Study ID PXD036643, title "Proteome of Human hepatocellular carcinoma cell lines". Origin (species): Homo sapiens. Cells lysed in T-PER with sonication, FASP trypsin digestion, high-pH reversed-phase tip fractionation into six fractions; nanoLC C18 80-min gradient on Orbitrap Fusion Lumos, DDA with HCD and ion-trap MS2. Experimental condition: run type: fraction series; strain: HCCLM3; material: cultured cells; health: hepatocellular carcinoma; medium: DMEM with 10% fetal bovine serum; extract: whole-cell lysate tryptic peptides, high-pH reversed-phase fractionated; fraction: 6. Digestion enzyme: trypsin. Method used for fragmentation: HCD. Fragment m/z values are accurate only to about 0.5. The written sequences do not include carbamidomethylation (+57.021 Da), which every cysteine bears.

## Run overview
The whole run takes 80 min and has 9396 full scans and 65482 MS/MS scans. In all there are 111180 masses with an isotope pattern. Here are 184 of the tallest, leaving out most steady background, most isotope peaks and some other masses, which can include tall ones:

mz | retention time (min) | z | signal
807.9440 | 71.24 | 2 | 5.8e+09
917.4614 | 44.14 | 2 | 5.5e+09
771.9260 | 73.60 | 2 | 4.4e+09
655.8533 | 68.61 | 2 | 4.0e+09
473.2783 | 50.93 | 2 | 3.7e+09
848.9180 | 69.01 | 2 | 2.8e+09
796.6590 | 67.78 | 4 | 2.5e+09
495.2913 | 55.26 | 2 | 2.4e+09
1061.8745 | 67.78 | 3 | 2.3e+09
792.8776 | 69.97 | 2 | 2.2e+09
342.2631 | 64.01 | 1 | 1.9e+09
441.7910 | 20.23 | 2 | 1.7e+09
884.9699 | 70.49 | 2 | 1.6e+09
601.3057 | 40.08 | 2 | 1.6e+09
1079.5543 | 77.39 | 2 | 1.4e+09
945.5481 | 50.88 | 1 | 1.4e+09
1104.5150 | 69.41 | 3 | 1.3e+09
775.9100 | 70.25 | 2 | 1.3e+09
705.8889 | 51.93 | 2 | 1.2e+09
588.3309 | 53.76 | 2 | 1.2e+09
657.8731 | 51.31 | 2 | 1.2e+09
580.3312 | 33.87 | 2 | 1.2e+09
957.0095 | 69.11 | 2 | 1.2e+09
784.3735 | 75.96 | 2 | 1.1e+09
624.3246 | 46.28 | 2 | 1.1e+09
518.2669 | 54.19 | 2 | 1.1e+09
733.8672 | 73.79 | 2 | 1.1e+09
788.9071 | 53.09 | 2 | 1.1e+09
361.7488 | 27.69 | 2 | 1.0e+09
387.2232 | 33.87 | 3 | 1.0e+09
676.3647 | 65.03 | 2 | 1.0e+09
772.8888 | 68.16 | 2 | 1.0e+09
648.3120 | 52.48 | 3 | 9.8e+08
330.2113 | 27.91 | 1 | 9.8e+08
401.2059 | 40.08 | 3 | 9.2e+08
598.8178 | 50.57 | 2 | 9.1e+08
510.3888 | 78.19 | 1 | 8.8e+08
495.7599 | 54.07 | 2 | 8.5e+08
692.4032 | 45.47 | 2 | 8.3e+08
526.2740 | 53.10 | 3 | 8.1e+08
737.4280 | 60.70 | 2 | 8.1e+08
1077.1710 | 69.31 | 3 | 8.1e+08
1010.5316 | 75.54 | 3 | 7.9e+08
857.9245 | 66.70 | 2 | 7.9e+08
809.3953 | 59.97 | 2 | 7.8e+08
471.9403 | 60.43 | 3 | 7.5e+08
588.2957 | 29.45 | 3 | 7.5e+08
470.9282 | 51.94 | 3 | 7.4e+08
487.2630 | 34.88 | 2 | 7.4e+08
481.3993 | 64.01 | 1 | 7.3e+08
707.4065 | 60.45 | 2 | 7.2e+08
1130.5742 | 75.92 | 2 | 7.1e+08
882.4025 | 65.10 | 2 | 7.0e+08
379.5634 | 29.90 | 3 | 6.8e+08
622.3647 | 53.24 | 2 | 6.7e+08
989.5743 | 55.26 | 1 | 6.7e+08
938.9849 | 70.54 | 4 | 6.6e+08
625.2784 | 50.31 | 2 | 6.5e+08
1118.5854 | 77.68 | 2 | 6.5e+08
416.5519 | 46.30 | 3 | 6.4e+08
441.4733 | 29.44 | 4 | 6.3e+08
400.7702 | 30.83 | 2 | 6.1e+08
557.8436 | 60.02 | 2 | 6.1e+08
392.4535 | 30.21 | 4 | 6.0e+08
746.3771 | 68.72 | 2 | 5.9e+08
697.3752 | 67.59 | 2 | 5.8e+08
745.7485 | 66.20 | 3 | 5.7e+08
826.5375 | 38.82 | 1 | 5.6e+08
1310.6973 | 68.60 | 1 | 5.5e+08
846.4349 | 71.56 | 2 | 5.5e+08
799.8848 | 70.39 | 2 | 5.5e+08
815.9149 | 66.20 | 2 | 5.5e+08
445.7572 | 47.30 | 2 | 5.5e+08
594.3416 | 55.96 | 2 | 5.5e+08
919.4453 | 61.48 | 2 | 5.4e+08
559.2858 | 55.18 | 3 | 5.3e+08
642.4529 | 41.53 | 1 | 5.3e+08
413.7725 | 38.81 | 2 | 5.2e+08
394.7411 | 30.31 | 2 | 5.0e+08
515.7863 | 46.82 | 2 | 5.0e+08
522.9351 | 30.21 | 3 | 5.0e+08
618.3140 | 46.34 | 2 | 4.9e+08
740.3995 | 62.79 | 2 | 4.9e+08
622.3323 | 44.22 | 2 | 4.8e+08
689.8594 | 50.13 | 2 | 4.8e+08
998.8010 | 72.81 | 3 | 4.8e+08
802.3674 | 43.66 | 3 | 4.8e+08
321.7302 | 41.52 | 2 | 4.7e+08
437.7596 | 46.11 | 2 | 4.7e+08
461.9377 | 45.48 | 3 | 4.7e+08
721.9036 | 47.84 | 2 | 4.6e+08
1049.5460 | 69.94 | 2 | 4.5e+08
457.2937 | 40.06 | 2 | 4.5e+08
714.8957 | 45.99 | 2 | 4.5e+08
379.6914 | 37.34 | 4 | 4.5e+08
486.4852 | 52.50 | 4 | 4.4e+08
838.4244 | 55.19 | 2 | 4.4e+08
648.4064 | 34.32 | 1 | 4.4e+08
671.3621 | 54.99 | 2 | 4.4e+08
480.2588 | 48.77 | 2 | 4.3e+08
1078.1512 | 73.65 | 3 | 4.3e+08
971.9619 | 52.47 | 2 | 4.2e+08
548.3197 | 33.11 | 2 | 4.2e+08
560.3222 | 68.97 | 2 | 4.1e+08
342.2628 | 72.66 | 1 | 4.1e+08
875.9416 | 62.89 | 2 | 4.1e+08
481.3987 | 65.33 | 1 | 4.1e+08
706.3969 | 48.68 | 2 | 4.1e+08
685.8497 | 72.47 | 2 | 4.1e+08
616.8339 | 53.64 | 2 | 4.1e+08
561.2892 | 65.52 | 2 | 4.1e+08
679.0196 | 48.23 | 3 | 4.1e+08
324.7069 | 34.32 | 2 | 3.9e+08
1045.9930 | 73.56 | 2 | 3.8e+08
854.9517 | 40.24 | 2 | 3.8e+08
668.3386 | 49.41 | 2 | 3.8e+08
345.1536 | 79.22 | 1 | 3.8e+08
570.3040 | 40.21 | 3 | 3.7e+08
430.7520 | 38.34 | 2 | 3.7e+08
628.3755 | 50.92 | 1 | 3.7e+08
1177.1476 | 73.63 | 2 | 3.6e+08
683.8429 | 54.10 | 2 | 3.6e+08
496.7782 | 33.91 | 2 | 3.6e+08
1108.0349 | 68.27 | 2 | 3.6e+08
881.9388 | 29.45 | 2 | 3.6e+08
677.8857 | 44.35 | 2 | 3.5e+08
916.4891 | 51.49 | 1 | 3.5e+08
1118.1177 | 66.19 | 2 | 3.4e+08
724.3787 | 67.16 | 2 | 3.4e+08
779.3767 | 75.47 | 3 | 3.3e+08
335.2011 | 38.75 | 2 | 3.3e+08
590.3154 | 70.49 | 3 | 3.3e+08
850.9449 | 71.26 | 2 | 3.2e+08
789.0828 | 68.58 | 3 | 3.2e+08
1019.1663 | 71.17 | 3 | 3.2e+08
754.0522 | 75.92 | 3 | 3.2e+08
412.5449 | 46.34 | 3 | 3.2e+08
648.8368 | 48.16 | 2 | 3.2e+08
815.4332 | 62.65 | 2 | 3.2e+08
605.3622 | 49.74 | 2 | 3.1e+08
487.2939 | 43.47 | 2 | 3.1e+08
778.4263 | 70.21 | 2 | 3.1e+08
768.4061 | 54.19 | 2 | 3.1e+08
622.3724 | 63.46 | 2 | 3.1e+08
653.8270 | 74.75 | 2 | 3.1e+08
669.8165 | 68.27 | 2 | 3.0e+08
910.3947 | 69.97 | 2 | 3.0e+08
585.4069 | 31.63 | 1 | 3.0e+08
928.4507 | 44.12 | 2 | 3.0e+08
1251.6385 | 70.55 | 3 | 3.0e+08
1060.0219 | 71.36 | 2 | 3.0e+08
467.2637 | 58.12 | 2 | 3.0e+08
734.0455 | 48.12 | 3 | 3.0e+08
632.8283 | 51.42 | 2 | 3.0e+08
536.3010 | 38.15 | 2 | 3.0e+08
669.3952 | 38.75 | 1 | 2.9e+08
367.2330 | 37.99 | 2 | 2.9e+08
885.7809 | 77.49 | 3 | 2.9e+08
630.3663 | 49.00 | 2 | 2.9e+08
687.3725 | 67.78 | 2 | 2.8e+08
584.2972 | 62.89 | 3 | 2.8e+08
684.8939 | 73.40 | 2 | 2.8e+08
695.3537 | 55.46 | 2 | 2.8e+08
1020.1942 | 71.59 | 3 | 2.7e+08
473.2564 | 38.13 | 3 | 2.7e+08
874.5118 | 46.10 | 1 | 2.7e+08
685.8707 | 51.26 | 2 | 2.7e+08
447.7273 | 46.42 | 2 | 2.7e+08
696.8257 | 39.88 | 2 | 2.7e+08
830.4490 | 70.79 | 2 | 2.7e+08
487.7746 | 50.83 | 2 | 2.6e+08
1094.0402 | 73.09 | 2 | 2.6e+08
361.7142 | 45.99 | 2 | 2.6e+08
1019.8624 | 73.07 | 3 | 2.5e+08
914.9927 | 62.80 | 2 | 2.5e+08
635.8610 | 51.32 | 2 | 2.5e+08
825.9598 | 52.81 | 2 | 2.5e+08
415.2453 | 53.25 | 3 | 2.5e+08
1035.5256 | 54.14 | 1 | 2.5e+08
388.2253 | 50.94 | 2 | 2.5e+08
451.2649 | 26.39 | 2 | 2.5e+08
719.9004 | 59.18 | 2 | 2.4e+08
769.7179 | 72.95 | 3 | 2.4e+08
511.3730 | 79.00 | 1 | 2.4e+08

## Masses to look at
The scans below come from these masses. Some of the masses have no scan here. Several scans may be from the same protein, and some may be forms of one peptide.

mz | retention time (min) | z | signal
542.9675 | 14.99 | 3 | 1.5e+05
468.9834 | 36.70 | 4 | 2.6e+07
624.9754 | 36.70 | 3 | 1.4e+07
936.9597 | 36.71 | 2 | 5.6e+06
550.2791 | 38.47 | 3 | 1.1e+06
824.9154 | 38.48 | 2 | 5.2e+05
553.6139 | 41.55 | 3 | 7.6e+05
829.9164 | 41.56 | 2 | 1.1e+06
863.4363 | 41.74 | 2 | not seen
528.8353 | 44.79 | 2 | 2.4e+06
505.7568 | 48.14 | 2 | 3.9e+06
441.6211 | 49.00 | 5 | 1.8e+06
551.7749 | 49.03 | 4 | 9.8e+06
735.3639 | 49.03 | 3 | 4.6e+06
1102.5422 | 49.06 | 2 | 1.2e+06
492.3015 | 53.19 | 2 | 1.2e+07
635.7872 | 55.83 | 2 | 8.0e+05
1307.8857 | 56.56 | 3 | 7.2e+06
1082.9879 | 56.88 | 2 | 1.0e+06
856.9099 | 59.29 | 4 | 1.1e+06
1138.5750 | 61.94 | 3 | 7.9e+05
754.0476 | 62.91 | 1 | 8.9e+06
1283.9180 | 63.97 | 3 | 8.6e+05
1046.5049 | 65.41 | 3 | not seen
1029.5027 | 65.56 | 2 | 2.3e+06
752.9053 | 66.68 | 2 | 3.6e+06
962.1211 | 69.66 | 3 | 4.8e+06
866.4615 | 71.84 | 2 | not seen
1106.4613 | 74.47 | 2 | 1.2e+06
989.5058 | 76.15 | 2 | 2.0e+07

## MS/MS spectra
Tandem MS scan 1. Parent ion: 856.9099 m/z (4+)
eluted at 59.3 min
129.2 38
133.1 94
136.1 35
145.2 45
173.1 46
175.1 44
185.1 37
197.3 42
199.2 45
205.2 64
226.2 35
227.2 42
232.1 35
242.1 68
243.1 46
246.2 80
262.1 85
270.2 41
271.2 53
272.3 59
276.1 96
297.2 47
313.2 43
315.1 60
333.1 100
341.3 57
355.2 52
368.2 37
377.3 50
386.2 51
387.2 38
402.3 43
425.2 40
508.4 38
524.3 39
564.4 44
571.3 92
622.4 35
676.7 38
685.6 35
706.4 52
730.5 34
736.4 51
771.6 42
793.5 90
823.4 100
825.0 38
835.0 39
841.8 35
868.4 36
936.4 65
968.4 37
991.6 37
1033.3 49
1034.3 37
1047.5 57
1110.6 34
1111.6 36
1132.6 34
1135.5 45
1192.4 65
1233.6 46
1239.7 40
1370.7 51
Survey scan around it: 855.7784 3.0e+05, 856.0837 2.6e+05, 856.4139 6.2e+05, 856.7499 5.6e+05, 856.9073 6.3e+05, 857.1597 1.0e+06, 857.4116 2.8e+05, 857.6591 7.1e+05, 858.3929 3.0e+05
Best hit: TACIQSENN(deam)GAALLSAHVGHSVAAQISNNMTEK - moderate / TACIQSEN(deam)NGAALLSAHVGHSVAAQISNNMTEK - very weak / TACIQSENNGAALLSAHVGHSVAAQISNNMTEK selected as M+1 - very weak
Protein: Rab3 GTPase-activating protein non-catalytic subunit (RAB3GAP2, Q9H2M9), if the peptide is right
Marked peaks, taking the likeliest candidate:
mz,ion
276.1,y2
377.3,y3
508.4,y4
622.4,y5
736.4,y6
823.4,y7
936.4,y8
1135.5,y10
1047.5,y20 2+
173.1,b2
333.1,b3
315.1,b3-H2O
145.2,a2

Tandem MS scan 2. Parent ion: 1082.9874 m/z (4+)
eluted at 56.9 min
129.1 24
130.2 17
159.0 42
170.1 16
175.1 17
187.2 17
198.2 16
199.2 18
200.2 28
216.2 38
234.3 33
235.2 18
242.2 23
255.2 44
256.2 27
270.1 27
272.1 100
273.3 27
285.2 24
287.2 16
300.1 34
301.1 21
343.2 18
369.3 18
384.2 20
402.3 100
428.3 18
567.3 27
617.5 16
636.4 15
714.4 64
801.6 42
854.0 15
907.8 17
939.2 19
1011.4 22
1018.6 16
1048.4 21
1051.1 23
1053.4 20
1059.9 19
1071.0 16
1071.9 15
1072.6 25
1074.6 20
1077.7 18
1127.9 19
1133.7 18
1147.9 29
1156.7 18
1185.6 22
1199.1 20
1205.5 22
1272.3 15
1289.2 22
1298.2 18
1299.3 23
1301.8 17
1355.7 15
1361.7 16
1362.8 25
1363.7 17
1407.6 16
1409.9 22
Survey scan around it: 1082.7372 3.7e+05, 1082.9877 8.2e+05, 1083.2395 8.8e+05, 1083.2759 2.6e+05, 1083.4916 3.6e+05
Best hit: WLQSSIFSGGLQTSQIHYSYNEEKDEDHCSSPGGTPASK selected as M+1 - moderate / WLQSSIFSGGLQ(deam)TSQIHYSYNEEKDEDHCSSPGGTPASK - very weak / WLQSSIFSGGLQTSQ(deam)IHYSYNEEKDEDHCSSPGGTPASK - very weak / WLQSSIFSGGLQTSQIHYSYN(deam)EEKDEDHCSSPGGTPASK - very weak
Protein: E3 ubiquitin-protein ligase HERC2 (HERC2, O95714) (or a close relative)
Marked peaks, taking the likeliest candidate:
mz,ion
234.3,y2
402.3,y4
617.5,y7
714.4,y8
801.6,y9
1048.4,y11
1185.6,y12
1298.2,y23 2+
300.1,b2
428.3,b3
129.1,y1-H2O
287.2,y3-H2O
1289.2,y23-H2O 2+
1133.7,b20-H2O 2+
272.1,a2
1147.9,y21 2+ or b29 3+
1205.5,y33 3+ or b31 3+
159.0,immonium W

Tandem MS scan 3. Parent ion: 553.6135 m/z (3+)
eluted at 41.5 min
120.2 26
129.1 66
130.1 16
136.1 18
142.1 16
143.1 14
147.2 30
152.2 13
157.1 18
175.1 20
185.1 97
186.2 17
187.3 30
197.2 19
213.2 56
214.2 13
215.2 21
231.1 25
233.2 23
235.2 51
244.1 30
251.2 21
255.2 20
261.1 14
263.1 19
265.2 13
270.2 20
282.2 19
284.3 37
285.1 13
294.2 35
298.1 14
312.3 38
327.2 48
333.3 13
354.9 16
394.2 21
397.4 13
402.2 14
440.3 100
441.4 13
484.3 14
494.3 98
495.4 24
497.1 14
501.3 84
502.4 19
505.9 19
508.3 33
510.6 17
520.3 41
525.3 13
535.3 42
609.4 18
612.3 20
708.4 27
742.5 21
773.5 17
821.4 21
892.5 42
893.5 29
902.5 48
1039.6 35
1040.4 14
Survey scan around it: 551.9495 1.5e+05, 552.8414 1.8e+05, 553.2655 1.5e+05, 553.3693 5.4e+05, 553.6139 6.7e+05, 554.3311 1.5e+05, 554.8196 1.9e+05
Best hit: LTEYIHCLQPATGR - very strong
Protein: Nuclear envelope phosphatase-regulatory subunit 1 (CNEP1R1, Q8N9A8)
Marked peaks:
mz,ion
175.1,y1
333.3,y3
501.3,y5
251.2,y5 2+
742.5,y7
902.5,y8
1039.6,y9
520.3,y9 2+
773.5,y13 2+
215.2,b2
157.1,y1-H2O
484.3,y5-NH3
612.3,y6-NH3
197.2,b2-H2O
187.3,a2
136.1,immonium Y
502.4,y5 isotope
1040.4,y9 isotope

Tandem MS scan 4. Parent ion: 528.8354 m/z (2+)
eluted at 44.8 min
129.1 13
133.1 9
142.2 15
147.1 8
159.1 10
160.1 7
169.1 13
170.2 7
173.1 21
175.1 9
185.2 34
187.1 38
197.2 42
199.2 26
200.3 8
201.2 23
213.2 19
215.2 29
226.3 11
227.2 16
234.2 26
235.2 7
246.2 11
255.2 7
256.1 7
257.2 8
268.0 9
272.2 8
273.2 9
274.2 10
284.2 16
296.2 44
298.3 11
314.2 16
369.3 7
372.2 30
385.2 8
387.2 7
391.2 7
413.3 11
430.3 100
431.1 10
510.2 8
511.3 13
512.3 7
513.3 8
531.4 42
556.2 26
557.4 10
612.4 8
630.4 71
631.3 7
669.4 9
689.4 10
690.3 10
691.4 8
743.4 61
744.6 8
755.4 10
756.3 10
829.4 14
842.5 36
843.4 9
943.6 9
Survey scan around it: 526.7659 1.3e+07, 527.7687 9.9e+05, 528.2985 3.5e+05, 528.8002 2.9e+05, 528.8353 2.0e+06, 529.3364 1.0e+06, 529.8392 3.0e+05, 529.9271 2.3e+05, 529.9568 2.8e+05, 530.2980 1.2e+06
Best hit: LTVIVTPVSK - very strong
Protein: E3 ubiquitin-protein ligase Itchy homolog (ITCH, Q96J02)
Marked peaks:
mz,ion
147.1,y1
234.2,y2
430.3,y4
531.4,y5
630.4,y6
743.4,y7
372.2,y7 2+
842.5,y8
943.6,y9
215.2,b2
314.2,b3
129.1,y1-H2O
513.3,y5-H2O
612.4,y6-H2O
197.2,b2-H2O
296.2,b3-H2O
187.1,a2
431.1,y4 isotope
631.3,y6 isotope
744.6,y7 isotope
843.4,y8 isotope

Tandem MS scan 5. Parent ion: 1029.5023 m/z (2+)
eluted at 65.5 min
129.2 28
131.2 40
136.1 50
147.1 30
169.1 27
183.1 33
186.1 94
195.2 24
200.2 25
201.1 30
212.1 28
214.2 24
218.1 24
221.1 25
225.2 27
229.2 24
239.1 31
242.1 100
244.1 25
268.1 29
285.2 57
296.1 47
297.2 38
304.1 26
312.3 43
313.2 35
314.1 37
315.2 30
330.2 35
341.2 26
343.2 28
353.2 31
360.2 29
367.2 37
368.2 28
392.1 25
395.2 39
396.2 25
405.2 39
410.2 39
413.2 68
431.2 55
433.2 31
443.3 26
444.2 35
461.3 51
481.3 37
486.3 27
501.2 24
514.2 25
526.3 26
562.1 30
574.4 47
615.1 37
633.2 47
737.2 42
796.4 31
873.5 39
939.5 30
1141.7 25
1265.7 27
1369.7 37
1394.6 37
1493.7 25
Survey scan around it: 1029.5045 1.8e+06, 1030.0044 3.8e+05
Best hit: LQANVYPMTTMAYIQDAK - very strong
Protein: Alpha-mannosidase 2 (MAN2A1, Q16706)
Marked peaks:
mz,ion
147.1,y1
218.1,y2
461.3,y4
574.4,y5
939.5,y8
1141.7,y10
1369.7,y12
873.5,y15 2+
242.1,b2
526.3,b5
129.2,y1-H2O
200.2,y2-H2O
201.1,y2-NH3
225.2,b2-NH3
296.1,b3-NH3
410.2,b4-NH3
214.2,a2
285.2,a3
136.1,immonium Y

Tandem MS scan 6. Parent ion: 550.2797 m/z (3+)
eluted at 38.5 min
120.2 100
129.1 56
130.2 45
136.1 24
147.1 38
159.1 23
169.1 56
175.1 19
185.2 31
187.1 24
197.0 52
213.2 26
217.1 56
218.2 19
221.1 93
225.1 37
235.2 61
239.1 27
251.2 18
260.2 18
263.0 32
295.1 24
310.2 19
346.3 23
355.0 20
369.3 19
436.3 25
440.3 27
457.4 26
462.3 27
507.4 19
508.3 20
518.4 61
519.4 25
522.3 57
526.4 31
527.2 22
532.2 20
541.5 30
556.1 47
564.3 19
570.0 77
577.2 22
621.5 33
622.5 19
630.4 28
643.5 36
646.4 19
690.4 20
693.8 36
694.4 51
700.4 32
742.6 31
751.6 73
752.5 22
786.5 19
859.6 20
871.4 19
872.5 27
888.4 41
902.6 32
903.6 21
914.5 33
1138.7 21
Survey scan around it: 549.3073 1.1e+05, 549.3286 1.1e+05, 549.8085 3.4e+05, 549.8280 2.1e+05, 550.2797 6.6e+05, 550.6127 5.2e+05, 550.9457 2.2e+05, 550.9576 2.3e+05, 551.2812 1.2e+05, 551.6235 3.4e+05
Best hit: FDTFSHQRPCLLK - very strong
Protein: Aldehyde dehydrogenase family 3 member A2 (ALDH3A2, P51648)
Marked peaks:
mz,ion
147.1,y1
260.2,y2
187.1,y3 2+
630.4,y5
786.5,y6
914.5,y7
526.4,y8 2+
1138.7,y9
570.0,y9 2+
643.5,y10 2+
693.8,y11 2+
751.6,y12 2+
129.1,y1-H2O
235.2,a2
263.0,b2 or y6 3+
120.2,immonium F

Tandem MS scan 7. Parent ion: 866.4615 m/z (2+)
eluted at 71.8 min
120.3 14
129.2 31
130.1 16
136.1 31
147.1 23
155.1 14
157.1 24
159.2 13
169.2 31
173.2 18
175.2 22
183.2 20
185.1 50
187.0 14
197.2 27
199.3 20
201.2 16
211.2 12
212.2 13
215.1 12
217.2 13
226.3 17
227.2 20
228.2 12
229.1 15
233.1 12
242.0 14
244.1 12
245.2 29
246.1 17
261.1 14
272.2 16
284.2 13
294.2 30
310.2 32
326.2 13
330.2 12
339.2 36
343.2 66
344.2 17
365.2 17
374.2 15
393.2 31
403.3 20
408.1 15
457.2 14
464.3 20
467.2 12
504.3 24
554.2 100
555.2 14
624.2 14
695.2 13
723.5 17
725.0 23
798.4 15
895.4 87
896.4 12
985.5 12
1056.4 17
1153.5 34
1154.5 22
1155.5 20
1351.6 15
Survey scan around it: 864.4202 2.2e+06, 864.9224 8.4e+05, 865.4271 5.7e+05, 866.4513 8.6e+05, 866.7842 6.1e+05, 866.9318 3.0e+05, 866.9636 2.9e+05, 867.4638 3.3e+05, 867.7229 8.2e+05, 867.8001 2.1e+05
Best hit: ALVPPVVACVGDPFYK - very strong
Protein: Cullin-associated NEDD8-dissociated protein 1 (CAND1, Q86VP6)
Marked peaks:
mz,ion
147.1,y1
310.2,y2
457.2,y3
554.2,y4
985.5,y8
1056.4,y9
1155.5,y10
1351.6,y12
725.0,y13 2+
185.1,b2
284.2,b3
129.2,y1-H2O
157.1,a2
136.1,immonium Y
555.2,y4 isotope

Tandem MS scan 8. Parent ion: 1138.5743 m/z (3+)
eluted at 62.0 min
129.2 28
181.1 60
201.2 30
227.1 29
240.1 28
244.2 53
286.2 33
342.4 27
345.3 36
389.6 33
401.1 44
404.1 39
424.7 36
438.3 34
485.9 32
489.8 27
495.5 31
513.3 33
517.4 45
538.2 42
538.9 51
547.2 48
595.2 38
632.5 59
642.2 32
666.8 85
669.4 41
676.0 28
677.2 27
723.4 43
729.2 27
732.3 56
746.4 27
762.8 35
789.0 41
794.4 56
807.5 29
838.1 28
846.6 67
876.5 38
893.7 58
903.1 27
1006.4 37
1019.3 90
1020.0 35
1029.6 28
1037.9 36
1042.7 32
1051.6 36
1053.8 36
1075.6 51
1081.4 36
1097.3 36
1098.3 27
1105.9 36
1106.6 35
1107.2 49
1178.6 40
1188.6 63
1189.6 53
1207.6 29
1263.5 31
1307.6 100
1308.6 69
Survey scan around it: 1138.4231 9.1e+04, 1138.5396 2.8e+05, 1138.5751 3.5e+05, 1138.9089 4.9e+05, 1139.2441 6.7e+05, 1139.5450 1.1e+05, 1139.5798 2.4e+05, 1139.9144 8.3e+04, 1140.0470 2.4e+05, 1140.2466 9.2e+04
Best hit: KRPSAEHSLSIGSLLDISNTPESSINYGDTPK - very strong
Protein: Protein ECT2 (ECT2, Q9H8V3)
Marked peaks:
mz,ion
244.2,y2
345.3,y3
517.4,y5
794.4,y7
1081.4,y10
1307.6,y12
669.4,b6
632.5,b12 2+
676.0,b13 2+
789.0,b15 2+
846.6,b16 2+
903.1,b17 2+
807.5,b23 3+
129.2,y1-H2O
227.1,y2-NH3
1308.6,y12 isotope

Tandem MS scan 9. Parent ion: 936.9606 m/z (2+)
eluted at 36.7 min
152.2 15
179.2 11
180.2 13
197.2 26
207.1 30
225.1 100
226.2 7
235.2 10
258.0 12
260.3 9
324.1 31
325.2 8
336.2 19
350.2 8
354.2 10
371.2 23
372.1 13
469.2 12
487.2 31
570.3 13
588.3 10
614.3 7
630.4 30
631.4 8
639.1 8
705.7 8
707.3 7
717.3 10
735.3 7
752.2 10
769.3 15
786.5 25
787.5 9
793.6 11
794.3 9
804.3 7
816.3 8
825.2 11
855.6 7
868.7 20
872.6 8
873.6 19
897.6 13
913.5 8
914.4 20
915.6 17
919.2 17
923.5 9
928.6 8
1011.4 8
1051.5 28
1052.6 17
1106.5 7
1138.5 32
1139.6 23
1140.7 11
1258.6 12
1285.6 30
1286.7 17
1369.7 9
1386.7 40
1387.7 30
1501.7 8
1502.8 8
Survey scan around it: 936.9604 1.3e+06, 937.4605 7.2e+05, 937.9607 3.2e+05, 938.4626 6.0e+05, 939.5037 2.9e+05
Compared with scan 6, this peptide measures about 224.09 Da heavier. Shared peaks include that scan's y2, y5, y6, y7 and y9.
Best hit: HSFDTFSHQRPCLLK - very strong
Protein: Aldehyde dehydrogenase family 3 member A2 (ALDH3A2, P51648)
Marked peaks:
mz,ion
260.3,y2
630.4,y5
786.5,y6
914.4,y7
1051.5,y8
1138.5,y9
1285.6,y10
1386.7,y11
1501.7,y12
825.2,y13 2+
225.1,b2
372.1,b3
487.2,b4
588.3,b5
735.3,b6
897.6,y7-NH3
1369.7,y11-NH3
207.1,b2-H2O
354.2,b3-H2O
469.2,b4-H2O
717.3,b6-H2O
804.3,b7-H2O
197.2,a2
707.3,a6
794.3,a7
631.4,y5 isotope
787.5,y6 isotope
1052.6,y8 isotope
1139.6,y9 isotope
1286.7,y10 isotope
1387.7,y11 isotope
1502.8,y12 isotope

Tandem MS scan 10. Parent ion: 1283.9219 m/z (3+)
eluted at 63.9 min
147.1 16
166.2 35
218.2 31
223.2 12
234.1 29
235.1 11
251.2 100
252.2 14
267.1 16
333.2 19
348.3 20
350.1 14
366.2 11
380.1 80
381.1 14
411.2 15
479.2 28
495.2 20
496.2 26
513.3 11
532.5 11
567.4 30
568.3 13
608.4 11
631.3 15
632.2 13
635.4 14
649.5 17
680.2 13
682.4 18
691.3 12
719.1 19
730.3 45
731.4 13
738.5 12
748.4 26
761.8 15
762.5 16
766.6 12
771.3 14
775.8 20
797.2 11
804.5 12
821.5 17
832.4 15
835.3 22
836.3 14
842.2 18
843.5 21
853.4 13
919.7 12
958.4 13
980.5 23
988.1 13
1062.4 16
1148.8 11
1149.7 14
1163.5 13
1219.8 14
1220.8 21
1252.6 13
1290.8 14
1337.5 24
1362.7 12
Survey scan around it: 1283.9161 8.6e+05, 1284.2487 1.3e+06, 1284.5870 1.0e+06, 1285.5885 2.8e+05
Best hit: IHEVSTVSHADADCFVCVFLSHGEGNHIYAYDAK selected as M+1 - strong / IHEVSTVSHADADCFVCVFLSHGEGN(deam)HIYAYDAK - very weak
Protein: Caspase-6 (CASP6, P55212)
Marked peaks, taking the likeliest candidate:
mz,ion
147.1,y1
218.2,y2
333.2,y3
496.2,y4
567.4,y5
730.3,y6
843.5,y7
980.5,y8
251.2,b2
380.1,b3
479.2,b4
853.4,b8
1362.7,b13
761.8,b14 2+
748.4,b7-H2O
223.2,a2
835.3,b15 2+ or b8-H2O
1337.5,y12 or y23 2+
381.1,b3 isotope
568.3,y5 isotope
731.4,y6 isotope

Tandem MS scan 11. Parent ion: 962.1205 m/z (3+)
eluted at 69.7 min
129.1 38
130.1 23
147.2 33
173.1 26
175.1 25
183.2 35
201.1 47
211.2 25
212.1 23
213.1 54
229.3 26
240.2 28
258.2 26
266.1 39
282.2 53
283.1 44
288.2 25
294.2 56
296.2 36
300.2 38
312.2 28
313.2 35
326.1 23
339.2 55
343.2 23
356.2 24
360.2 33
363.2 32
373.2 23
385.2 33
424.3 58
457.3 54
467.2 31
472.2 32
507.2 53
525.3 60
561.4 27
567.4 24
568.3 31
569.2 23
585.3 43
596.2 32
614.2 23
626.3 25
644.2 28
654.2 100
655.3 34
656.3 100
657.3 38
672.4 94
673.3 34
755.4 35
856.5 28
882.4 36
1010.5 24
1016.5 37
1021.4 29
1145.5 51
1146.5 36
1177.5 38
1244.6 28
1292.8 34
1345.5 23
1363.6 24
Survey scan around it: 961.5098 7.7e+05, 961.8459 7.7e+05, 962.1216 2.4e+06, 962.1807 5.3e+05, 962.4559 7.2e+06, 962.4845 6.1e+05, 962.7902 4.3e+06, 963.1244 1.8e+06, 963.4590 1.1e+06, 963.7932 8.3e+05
Best hit: ASHQTFPLQQESGQTVECTVAQYFK - very strong
Protein: Protein argonaute-2 (AGO2, Q9UKV8)
Marked peaks:
mz,ion
147.2,y1
294.2,y2
457.3,y3
229.3,y3 2+
585.3,y4
656.3,y5
755.4,y6
856.5,y7
1016.5,y8
1145.5,y9
1244.6,y10
1345.5,y11
1363.6,y23 2+
296.2,b3
424.3,b4
525.3,b5
672.4,b6
385.2,b7 2+
882.4,b8
1010.5,b9
129.1,y1-H2O
567.4,y4-H2O
507.2,b5-H2O
644.2,a6
657.3,y5 isotope
673.3,b6 isotope
1146.5,y9 isotope

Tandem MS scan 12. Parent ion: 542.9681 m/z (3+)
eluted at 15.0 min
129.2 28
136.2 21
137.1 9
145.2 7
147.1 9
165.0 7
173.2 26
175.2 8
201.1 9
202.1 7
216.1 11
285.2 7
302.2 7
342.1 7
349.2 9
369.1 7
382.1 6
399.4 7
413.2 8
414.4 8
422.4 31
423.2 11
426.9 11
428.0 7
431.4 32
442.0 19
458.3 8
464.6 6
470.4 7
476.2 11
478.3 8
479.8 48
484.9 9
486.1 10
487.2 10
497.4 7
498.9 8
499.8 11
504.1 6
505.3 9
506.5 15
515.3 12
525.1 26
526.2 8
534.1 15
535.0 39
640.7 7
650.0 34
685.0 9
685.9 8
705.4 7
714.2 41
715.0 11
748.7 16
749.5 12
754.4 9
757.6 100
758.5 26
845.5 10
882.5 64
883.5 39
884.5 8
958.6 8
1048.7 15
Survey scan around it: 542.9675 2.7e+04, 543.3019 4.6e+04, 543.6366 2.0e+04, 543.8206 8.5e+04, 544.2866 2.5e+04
Best hit: ISGASNSKPNRPSLAK - very strong
Protein: E3 ubiquitin-protein ligase HERC2 (HERC2, O95714)
Marked peaks:
mz,ion
147.1,y1
515.3,y5
882.5,y8
442.0,y8 2+
650.0,y12 2+
714.2,y14 2+
757.6,y15 2+
201.1,b2
129.2,y1-H2O
173.2,a2
883.5,y8 isotope

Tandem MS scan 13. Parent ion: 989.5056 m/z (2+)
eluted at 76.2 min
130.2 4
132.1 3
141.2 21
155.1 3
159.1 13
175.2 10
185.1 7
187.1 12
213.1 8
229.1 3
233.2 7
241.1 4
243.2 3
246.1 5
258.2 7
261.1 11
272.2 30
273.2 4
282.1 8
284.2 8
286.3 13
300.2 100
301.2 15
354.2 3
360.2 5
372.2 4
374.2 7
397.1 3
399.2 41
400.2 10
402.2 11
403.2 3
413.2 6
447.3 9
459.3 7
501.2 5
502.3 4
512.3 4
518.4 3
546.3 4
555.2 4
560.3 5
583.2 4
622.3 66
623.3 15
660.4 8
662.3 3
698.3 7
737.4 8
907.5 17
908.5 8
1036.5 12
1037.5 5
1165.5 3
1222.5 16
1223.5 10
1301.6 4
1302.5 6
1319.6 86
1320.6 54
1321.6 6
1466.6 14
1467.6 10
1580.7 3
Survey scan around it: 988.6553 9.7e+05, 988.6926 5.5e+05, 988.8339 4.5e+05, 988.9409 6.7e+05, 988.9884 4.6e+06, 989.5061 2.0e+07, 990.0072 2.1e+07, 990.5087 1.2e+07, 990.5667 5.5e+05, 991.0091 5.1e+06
Best hit: LWVIFPGEEGLDYGGVAR - very strong
Protein: E3 ubiquitin-protein ligase Itchy homolog (ITCH, Q96J02)
Marked peaks:
mz,ion
175.2,y1
246.1,y2
402.2,y4
459.3,y5
622.3,y6
737.4,y7
907.5,y9
1036.5,y10
1165.5,y11
583.2,y11 2+
1222.5,y12
1319.6,y13
660.4,y13 2+
1466.6,y14
300.2,b2
399.2,b3
512.3,b4
229.1,y2-NH3
1301.6,y13-H2O
1302.5,y13-NH3
282.1,b2-H2O
272.2,a2
159.1,immonium W
400.2,b3 isotope
403.2,y4 isotope
623.3,y6 isotope
908.5,y9 isotope
1037.5,y10 isotope
1223.5,y12 isotope
1320.6,y13 isotope
1467.6,y14 isotope

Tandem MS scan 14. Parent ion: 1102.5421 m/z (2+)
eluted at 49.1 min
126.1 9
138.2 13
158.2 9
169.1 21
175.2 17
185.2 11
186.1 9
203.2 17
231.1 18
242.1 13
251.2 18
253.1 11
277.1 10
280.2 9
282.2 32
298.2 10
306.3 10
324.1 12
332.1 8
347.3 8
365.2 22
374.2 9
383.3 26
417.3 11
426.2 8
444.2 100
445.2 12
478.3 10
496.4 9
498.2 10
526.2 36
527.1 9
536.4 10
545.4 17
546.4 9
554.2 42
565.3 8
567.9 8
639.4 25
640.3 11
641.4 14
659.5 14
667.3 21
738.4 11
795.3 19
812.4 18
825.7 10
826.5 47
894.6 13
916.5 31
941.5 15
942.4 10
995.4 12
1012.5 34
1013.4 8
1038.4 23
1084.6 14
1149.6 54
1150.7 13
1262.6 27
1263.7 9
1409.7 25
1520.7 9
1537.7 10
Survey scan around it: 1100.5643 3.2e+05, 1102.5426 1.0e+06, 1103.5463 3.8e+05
Best hit: MVADHLQFLHAECHNIIR - very strong
Protein: Cullin-2 (CUL2, Q13617)
Marked peaks:
mz,ion
175.2,y1
812.4,y6
941.5,y7
1012.5,y8
1149.6,y9
1262.6,y10
1409.7,y11
1537.7,y12
894.6,y14 2+
231.1,b2
417.3,b4
554.2,b5
667.3,b6
795.3,b7
942.4,b8
1263.7,b11
383.3,y3-H2O
995.4,y8-NH3
1520.7,y12-NH3
203.2,a2
526.2,a5
639.4,a6
1013.4,y8 isotope
1150.7,y9 isotope

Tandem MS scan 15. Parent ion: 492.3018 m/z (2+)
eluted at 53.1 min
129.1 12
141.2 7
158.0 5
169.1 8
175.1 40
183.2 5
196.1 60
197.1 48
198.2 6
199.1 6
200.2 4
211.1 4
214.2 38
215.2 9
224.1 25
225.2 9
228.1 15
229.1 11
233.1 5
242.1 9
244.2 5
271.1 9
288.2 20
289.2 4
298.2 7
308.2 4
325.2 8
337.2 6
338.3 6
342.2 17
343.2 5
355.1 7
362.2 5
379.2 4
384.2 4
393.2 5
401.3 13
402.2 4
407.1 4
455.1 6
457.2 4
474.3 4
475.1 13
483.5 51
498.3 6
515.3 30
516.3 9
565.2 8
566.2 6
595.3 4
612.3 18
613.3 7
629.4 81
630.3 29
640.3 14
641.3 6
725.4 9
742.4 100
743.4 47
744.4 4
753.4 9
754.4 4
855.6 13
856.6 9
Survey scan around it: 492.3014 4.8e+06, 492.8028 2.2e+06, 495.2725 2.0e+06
Best hit: QLLNNILR - very strong
Protein: ATP-binding cassette sub-family C member 2 (ABCC2, Q92887)
Marked peaks:
mz,ion
175.1,y1
288.2,y2
401.3,y3
515.3,y4
629.4,y5
742.4,y6
855.6,y7
242.1,b2
355.1,b3
158.0,y1-NH3
271.1,y2-NH3
384.2,y3-NH3
498.3,y4-NH3
612.3,y5-NH3
725.4,y6-NH3
224.1,b2-H2O
337.2,b3-H2O
565.2,b5-H2O
214.2,a2
483.5,prec-H2O 2+
402.2,y3 isotope
516.3,y4 isotope
613.3,y5-NH3 isotope
630.3,y5 isotope
743.4,y6 isotope
856.6,y7 isotope

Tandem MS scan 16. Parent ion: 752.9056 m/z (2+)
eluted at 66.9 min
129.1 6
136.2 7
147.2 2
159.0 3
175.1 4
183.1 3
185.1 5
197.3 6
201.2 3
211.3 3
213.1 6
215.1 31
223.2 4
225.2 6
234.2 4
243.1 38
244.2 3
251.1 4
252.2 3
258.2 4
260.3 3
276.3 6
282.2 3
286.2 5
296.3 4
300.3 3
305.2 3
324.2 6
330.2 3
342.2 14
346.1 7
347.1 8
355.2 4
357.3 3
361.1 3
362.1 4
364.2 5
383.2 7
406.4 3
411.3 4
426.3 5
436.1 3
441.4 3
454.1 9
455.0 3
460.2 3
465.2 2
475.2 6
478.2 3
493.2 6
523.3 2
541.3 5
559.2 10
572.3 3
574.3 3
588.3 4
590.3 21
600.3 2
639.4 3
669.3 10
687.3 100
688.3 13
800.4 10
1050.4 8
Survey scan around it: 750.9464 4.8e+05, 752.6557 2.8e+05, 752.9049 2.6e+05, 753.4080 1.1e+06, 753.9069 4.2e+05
Best hit: ELVISYLPPGMASK - very strong
Protein: General transcription factor II-I (GTF2I, P78347)
Marked peaks:
mz,ion
147.2,y1
234.2,y2
305.2,y3
436.1,y4
493.2,y5
590.3,y6
687.3,y7
800.4,y8
1050.4,y10
243.1,b2
342.2,b3
129.1,y1-H2O
475.2,y5-H2O
572.3,y6-H2O
669.3,y7-H2O
225.2,b2-H2O
324.2,b3-H2O
215.1,a2
136.2,immonium Y
688.3,y7 isotope

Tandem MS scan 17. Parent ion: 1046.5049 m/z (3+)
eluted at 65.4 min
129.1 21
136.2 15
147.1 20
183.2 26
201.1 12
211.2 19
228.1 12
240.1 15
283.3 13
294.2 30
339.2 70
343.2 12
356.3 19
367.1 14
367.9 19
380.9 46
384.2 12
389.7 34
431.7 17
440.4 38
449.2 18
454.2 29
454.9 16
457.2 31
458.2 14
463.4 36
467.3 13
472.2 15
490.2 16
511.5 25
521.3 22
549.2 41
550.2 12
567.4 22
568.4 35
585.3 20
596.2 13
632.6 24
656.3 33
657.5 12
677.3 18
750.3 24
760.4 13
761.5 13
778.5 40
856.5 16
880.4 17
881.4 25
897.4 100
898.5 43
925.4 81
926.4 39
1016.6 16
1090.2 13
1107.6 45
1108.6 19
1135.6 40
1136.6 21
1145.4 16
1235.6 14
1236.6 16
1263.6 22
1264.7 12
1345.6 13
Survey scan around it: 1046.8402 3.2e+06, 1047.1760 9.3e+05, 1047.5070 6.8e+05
Relative to scan 11, this peptide measures about 253.15 Da heavier. The peaks in common include that scan's y2, y3, y4, y5, y7, y8, y9 and y11. Moved by the same mass: that scan's b3 to 549.2 (b5 here), b4 to 677.3 (b6 here), b5 to 778.5 (b7 here), b6 to 925.4 (b8 here), b8 to 1135.6 (b10 here).
Best hit: RPASHQTFPLQQESGQTVECTVAQYFK - very strong
Protein: Protein argonaute-2 (AGO2, Q9UKV8)
Marked peaks:
mz,ion
147.1,y1
294.2,y2
457.2,y3
585.3,y4
656.3,y5
856.5,y7
1016.6,y8
1145.4,y9
1345.6,y11
549.2,b5
677.3,b6
339.2,b6 2+
778.5,b7
389.7,b7 2+
925.4,b8
463.4,b8 2+
1135.6,b10
568.4,b10 2+
1263.6,b11
632.6,b11 2+
897.4,b16 2+
567.4,y4-H2O
760.4,b7-H2O
521.3,a5
129.1,a1 or y1-H2O
136.2,immonium Y
550.2,b5 isotope
657.5,y5 isotope
926.4,b8 isotope
1136.6,b10 isotope
1264.7,b11 isotope

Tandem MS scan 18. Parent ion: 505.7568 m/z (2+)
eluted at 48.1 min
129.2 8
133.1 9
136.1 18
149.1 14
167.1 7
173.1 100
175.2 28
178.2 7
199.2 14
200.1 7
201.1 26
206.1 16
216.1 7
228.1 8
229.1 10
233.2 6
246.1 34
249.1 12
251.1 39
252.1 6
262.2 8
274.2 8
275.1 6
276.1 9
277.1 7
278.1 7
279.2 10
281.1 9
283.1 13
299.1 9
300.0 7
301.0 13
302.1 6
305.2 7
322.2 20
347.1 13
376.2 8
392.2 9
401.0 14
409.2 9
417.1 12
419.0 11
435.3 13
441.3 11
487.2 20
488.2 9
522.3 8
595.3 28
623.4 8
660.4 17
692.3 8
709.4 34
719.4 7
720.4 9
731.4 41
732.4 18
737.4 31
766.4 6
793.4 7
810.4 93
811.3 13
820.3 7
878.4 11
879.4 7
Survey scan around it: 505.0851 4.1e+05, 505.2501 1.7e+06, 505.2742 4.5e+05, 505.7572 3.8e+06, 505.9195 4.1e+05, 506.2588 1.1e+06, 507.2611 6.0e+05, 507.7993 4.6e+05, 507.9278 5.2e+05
Best hit: SLTNCLFR - very strong
Protein: ATP-binding cassette sub-family C member 2 (ABCC2, Q92887)
Marked peaks:
mz,ion
175.2,y1
322.2,y2
435.3,y3
595.3,y4
709.4,y5
810.4,y6
201.1,b2
302.1,b3
305.2,y2-NH3
692.3,y5-NH3
793.4,y6-NH3
173.1,a2
274.2,a3
811.3,y6 isotope

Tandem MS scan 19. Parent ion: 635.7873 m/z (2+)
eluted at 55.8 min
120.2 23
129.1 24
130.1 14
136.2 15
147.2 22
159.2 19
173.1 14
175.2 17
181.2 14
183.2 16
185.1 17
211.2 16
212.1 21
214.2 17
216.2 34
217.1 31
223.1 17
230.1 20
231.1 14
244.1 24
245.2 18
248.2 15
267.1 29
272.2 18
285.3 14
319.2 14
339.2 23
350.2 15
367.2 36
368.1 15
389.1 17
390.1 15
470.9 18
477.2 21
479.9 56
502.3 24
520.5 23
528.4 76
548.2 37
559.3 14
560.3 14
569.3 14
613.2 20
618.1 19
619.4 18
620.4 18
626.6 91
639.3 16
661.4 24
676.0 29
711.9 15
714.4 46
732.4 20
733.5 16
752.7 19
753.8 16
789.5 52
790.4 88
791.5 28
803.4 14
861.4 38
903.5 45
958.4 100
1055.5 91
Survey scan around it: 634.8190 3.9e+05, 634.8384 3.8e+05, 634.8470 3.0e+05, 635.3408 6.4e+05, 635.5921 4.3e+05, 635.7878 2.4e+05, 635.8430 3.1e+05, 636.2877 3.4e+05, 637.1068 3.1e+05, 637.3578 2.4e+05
Best hit: SQPPFTMCFR - very strong
Protein: FERM domain-containing protein 5 (FRMD5, Q7Z6J6)
Marked peaks:
mz,ion
175.2,y1
613.2,y4
714.4,y5
861.4,y6
958.4,y7
479.9,y7 2+
1055.5,y8
528.4,y8 2+
216.2,b2
789.5,b7
285.3,a3
626.6,prec-H2O 2+
120.2,immonium F

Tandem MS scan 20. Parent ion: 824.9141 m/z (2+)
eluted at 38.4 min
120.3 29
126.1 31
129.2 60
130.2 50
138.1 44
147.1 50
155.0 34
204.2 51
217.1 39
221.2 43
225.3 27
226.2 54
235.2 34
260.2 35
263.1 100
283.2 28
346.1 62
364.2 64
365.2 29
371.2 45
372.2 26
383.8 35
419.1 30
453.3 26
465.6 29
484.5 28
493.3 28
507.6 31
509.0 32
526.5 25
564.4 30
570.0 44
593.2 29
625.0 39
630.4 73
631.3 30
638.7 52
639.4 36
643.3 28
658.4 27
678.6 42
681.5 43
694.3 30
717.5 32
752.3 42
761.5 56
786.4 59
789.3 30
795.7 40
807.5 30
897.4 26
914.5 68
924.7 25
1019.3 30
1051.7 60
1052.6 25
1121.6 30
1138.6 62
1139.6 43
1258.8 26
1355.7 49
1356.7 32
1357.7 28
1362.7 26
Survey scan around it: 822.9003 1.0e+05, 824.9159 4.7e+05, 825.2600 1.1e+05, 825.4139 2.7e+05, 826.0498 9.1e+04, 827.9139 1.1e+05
The same neutral mass as scan 6, at another charge and at about the same time. Recurring here: that scan's y2, y5, y6, y7, y8 2+, y9, y9 2+ and y10 2+.
Best hit: FDTFSHQRPCLLK - very strong
Protein: Aldehyde dehydrogenase family 3 member A2 (ALDH3A2, P51648)
Marked peaks:
mz,ion
147.1,y1
260.2,y2
630.4,y5
786.4,y6
914.5,y7
1051.7,y8
526.5,y8 2+
1138.6,y9
570.0,y9 2+
643.3,y10 2+
694.3,y11 2+
263.1,b2
364.2,b3
1019.3,b8
1121.6,y9-NH3
346.1,b3-H2O
493.3,b4-H2O
235.2,a2
631.3,y5 isotope
1052.6,y8 isotope
1139.6,y9 isotope

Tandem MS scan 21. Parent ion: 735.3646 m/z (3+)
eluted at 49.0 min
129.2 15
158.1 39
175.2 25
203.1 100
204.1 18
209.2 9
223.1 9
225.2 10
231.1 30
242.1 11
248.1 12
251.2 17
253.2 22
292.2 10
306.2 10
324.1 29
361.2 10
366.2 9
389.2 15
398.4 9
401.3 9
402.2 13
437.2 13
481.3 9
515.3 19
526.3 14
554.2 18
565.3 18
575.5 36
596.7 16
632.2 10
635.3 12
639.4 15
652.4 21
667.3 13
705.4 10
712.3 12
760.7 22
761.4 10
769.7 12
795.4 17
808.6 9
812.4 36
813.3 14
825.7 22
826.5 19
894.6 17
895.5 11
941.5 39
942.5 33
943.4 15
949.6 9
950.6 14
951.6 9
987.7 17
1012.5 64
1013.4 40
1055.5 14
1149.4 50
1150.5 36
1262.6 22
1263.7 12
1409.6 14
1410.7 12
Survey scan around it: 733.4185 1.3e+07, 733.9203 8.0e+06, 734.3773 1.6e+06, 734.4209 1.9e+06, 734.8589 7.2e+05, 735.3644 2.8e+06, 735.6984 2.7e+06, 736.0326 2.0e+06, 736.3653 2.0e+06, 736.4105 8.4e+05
The same neutral mass as scan 14, at another charge and at about the same time. The peaks in common include that scan's y1, y6, y7, y8, y9, y10, y11 and y14 2+.
Best hit: MVADHLQFLHAECHNIIR - very strong
Protein: Cullin-2 (CUL2, Q13617)
Marked peaks:
mz,ion
175.2,y1
401.3,y3
515.3,y4
652.4,y5
812.4,y6
941.5,y7
1012.5,y8
1149.4,y9
575.5,y9 2+
1262.6,y10
1409.6,y11
705.4,y11 2+
769.7,y12 2+
894.6,y14 2+
987.7,y16 2+
231.1,b2
554.2,b5
667.3,b6
795.4,b7
1055.5,b9
158.1,y1-NH3
203.1,a2
526.3,a5
639.4,a6
398.4,b7 2+ or b10 3+
596.7,b10 2+ or y14 3+
632.2,y10 2+ or b11 2+
635.3,y5-NH3 or y15 3+
813.3,y6 isotope
1013.4,y8 isotope
1150.5,y9 isotope
1410.7,y11 isotope

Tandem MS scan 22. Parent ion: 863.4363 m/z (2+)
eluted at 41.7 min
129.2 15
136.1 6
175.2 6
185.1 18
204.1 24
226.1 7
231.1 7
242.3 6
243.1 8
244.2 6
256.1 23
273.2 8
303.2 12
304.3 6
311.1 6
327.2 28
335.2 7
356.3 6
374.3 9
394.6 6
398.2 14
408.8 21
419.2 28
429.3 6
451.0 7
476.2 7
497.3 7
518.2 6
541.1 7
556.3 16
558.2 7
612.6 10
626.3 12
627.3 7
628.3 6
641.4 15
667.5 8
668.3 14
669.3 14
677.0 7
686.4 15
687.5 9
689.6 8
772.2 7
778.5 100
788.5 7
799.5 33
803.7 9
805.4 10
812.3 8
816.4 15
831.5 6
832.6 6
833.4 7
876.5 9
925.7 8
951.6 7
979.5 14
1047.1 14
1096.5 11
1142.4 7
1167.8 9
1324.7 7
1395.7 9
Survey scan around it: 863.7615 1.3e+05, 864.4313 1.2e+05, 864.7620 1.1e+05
Best hit: RFDHIFYTGNTAVGK - very strong
Protein: Aldehyde dehydrogenase family 3 member A2 (ALDH3A2, P51648)
Marked peaks:
mz,ion
204.1,y2
303.2,y3
374.3,y4
419.2,b3
556.3,b4
816.4,b6
979.5,b7
626.3,b10 2+
677.0,b11 2+
356.3,y4-H2O
799.5,b6-NH3
641.4,a5
788.5,a6
951.6,a7
1324.7,a11
1395.7,a12
129.2,a1 or y1-H2O
136.1,immonium Y

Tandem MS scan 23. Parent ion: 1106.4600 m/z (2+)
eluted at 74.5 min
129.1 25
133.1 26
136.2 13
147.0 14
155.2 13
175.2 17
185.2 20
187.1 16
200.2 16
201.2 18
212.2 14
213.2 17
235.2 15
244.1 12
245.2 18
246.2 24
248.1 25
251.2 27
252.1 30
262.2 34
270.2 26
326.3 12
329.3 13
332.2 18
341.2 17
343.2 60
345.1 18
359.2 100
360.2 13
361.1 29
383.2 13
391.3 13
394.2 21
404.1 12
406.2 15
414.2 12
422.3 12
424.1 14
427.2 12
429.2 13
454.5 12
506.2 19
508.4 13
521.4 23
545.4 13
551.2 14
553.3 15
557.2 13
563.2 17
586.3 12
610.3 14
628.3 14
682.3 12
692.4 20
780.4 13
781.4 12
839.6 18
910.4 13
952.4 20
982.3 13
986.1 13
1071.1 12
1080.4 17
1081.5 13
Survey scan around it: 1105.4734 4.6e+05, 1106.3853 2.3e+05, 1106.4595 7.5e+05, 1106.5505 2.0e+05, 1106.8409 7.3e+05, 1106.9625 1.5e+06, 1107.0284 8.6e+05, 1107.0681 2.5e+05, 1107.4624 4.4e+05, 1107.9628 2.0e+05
Best hit: LSCIAMM(ox)CNEFFEGFPDK - weak / LSCIAM(ox)MCNEFFEGFPDK - weak
Protein: Protein S100-A4 (S100A4, P26447)
Marked peaks, taking the likeliest candidate:
mz,ion
147.0,y1
262.2,y2
359.2,y3
506.2,y4
563.2,y5
692.4,y6
839.6,y7
201.2,b2
361.1,b3
545.4,b5
129.1,y1-H2O
245.2,y2-NH3
341.2,y3-H2O
343.2,b3-H2O
1080.4,b9-NH3
360.2,y3 isotope
1081.5,b9-NH3 isotope

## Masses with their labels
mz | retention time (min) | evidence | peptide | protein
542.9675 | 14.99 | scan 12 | ISGASNSKPNRPSLAK | HERC2
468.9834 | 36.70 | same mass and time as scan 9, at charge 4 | HSFDTFSHQRPCLLK | ALDH3A2
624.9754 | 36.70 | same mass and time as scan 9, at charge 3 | HSFDTFSHQRPCLLK | ALDH3A2
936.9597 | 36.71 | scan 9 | HSFDTFSHQRPCLLK | ALDH3A2
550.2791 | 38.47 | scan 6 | FDTFSHQRPCLLK | ALDH3A2
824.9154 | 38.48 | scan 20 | FDTFSHQRPCLLK | ALDH3A2
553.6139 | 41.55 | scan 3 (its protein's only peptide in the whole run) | LTEYIHCLQPATGR | CNEP1R1 (rests on one peptide)
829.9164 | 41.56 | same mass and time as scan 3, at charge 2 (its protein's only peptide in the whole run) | LTEYIHCLQPATGR | CNEP1R1 (rests on one peptide)
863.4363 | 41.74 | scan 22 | RFDHIFYTGNTAVGK | ALDH3A2
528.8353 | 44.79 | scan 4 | LTVIVTPVSK | ITCH
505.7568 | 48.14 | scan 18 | SLTNCLFR | ABCC2
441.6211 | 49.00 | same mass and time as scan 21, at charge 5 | MVADHLQFLHAECHNIIR | CUL2
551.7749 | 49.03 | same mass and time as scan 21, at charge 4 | MVADHLQFLHAECHNIIR | CUL2
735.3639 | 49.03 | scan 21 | MVADHLQFLHAECHNIIR | CUL2
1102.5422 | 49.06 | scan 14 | MVADHLQFLHAECHNIIR | CUL2
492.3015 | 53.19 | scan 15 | QLLNNILR | ABCC2
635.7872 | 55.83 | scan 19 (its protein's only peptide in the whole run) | SQPPFTMCFR | FRMD5 (rests on one peptide)
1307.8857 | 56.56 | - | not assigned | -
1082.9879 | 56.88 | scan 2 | WLQSSIFSGGLQTSQIHYSYNEEKDEDHCSSPGGTPASK selected as M+1 (uncertain) | HERC2 (or a close relative)
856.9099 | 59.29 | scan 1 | TACIQSENN(deam)GAALLSAHVGHSVAAQISNNMTEK (uncertain) | RAB3GAP2, if the peptide is right
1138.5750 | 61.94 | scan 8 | KRPSAEHSLSIGSLLDISNTPESSINYGDTPK | ECT2
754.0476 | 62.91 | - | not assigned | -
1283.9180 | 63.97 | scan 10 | IHEVSTVSHADADCFVCVFLSHGEGNHIYAYDAK selected as M+1 | CASP6
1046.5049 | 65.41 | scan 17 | RPASHQTFPLQQESGQTVECTVAQYFK | AGO2
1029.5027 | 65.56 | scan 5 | LQANVYPMTTMAYIQDAK | MAN2A1
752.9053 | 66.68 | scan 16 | ELVISYLPPGMASK | GTF2I
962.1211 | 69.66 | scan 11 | ASHQTFPLQQESGQTVECTVAQYFK | AGO2
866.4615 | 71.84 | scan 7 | ALVPPVVACVGDPFYK | CAND1
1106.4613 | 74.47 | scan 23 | LSCIAMM(ox)CNEFFEGFPDK (site uncertain) | S100A4
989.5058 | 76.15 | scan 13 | LWVIFPGEEGLDYGGVAR | ITCH

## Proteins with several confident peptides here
- Scans 2 and 12: 2 peptides of E3 ubiquitin-protein ligase HERC2 (HERC2, O95714). These scans cover residues 1336-1374 and 3367-3382 of its 4834 residues. 1 of the peptides could also come from a close relative.
- Scans 4 and 13: 2 peptides of E3 ubiquitin-protein ligase Itchy homolog (ITCH, Q96J02). These scans cover residues 69-78 and 577-594 of its 903 residues.
- Scans 6, 9, 20 and 22: 3 peptides of Aldehyde dehydrogenase family 3 member A2 (ALDH3A2, P51648). These scans cover residues 177-191 and 414-428 of its 485 residues.
- Scans 11 and 17: 2 peptides of Protein argonaute-2 (AGO2, Q9UKV8). These scans cover residues 287-313 of its 859 residues.
- Scans 15 and 18: 2 peptides of ATP-binding cassette sub-family C member 2 (ABCC2, Q92887). These scans cover residues 1059-1066 and 1342-1349 of its 1545 residues.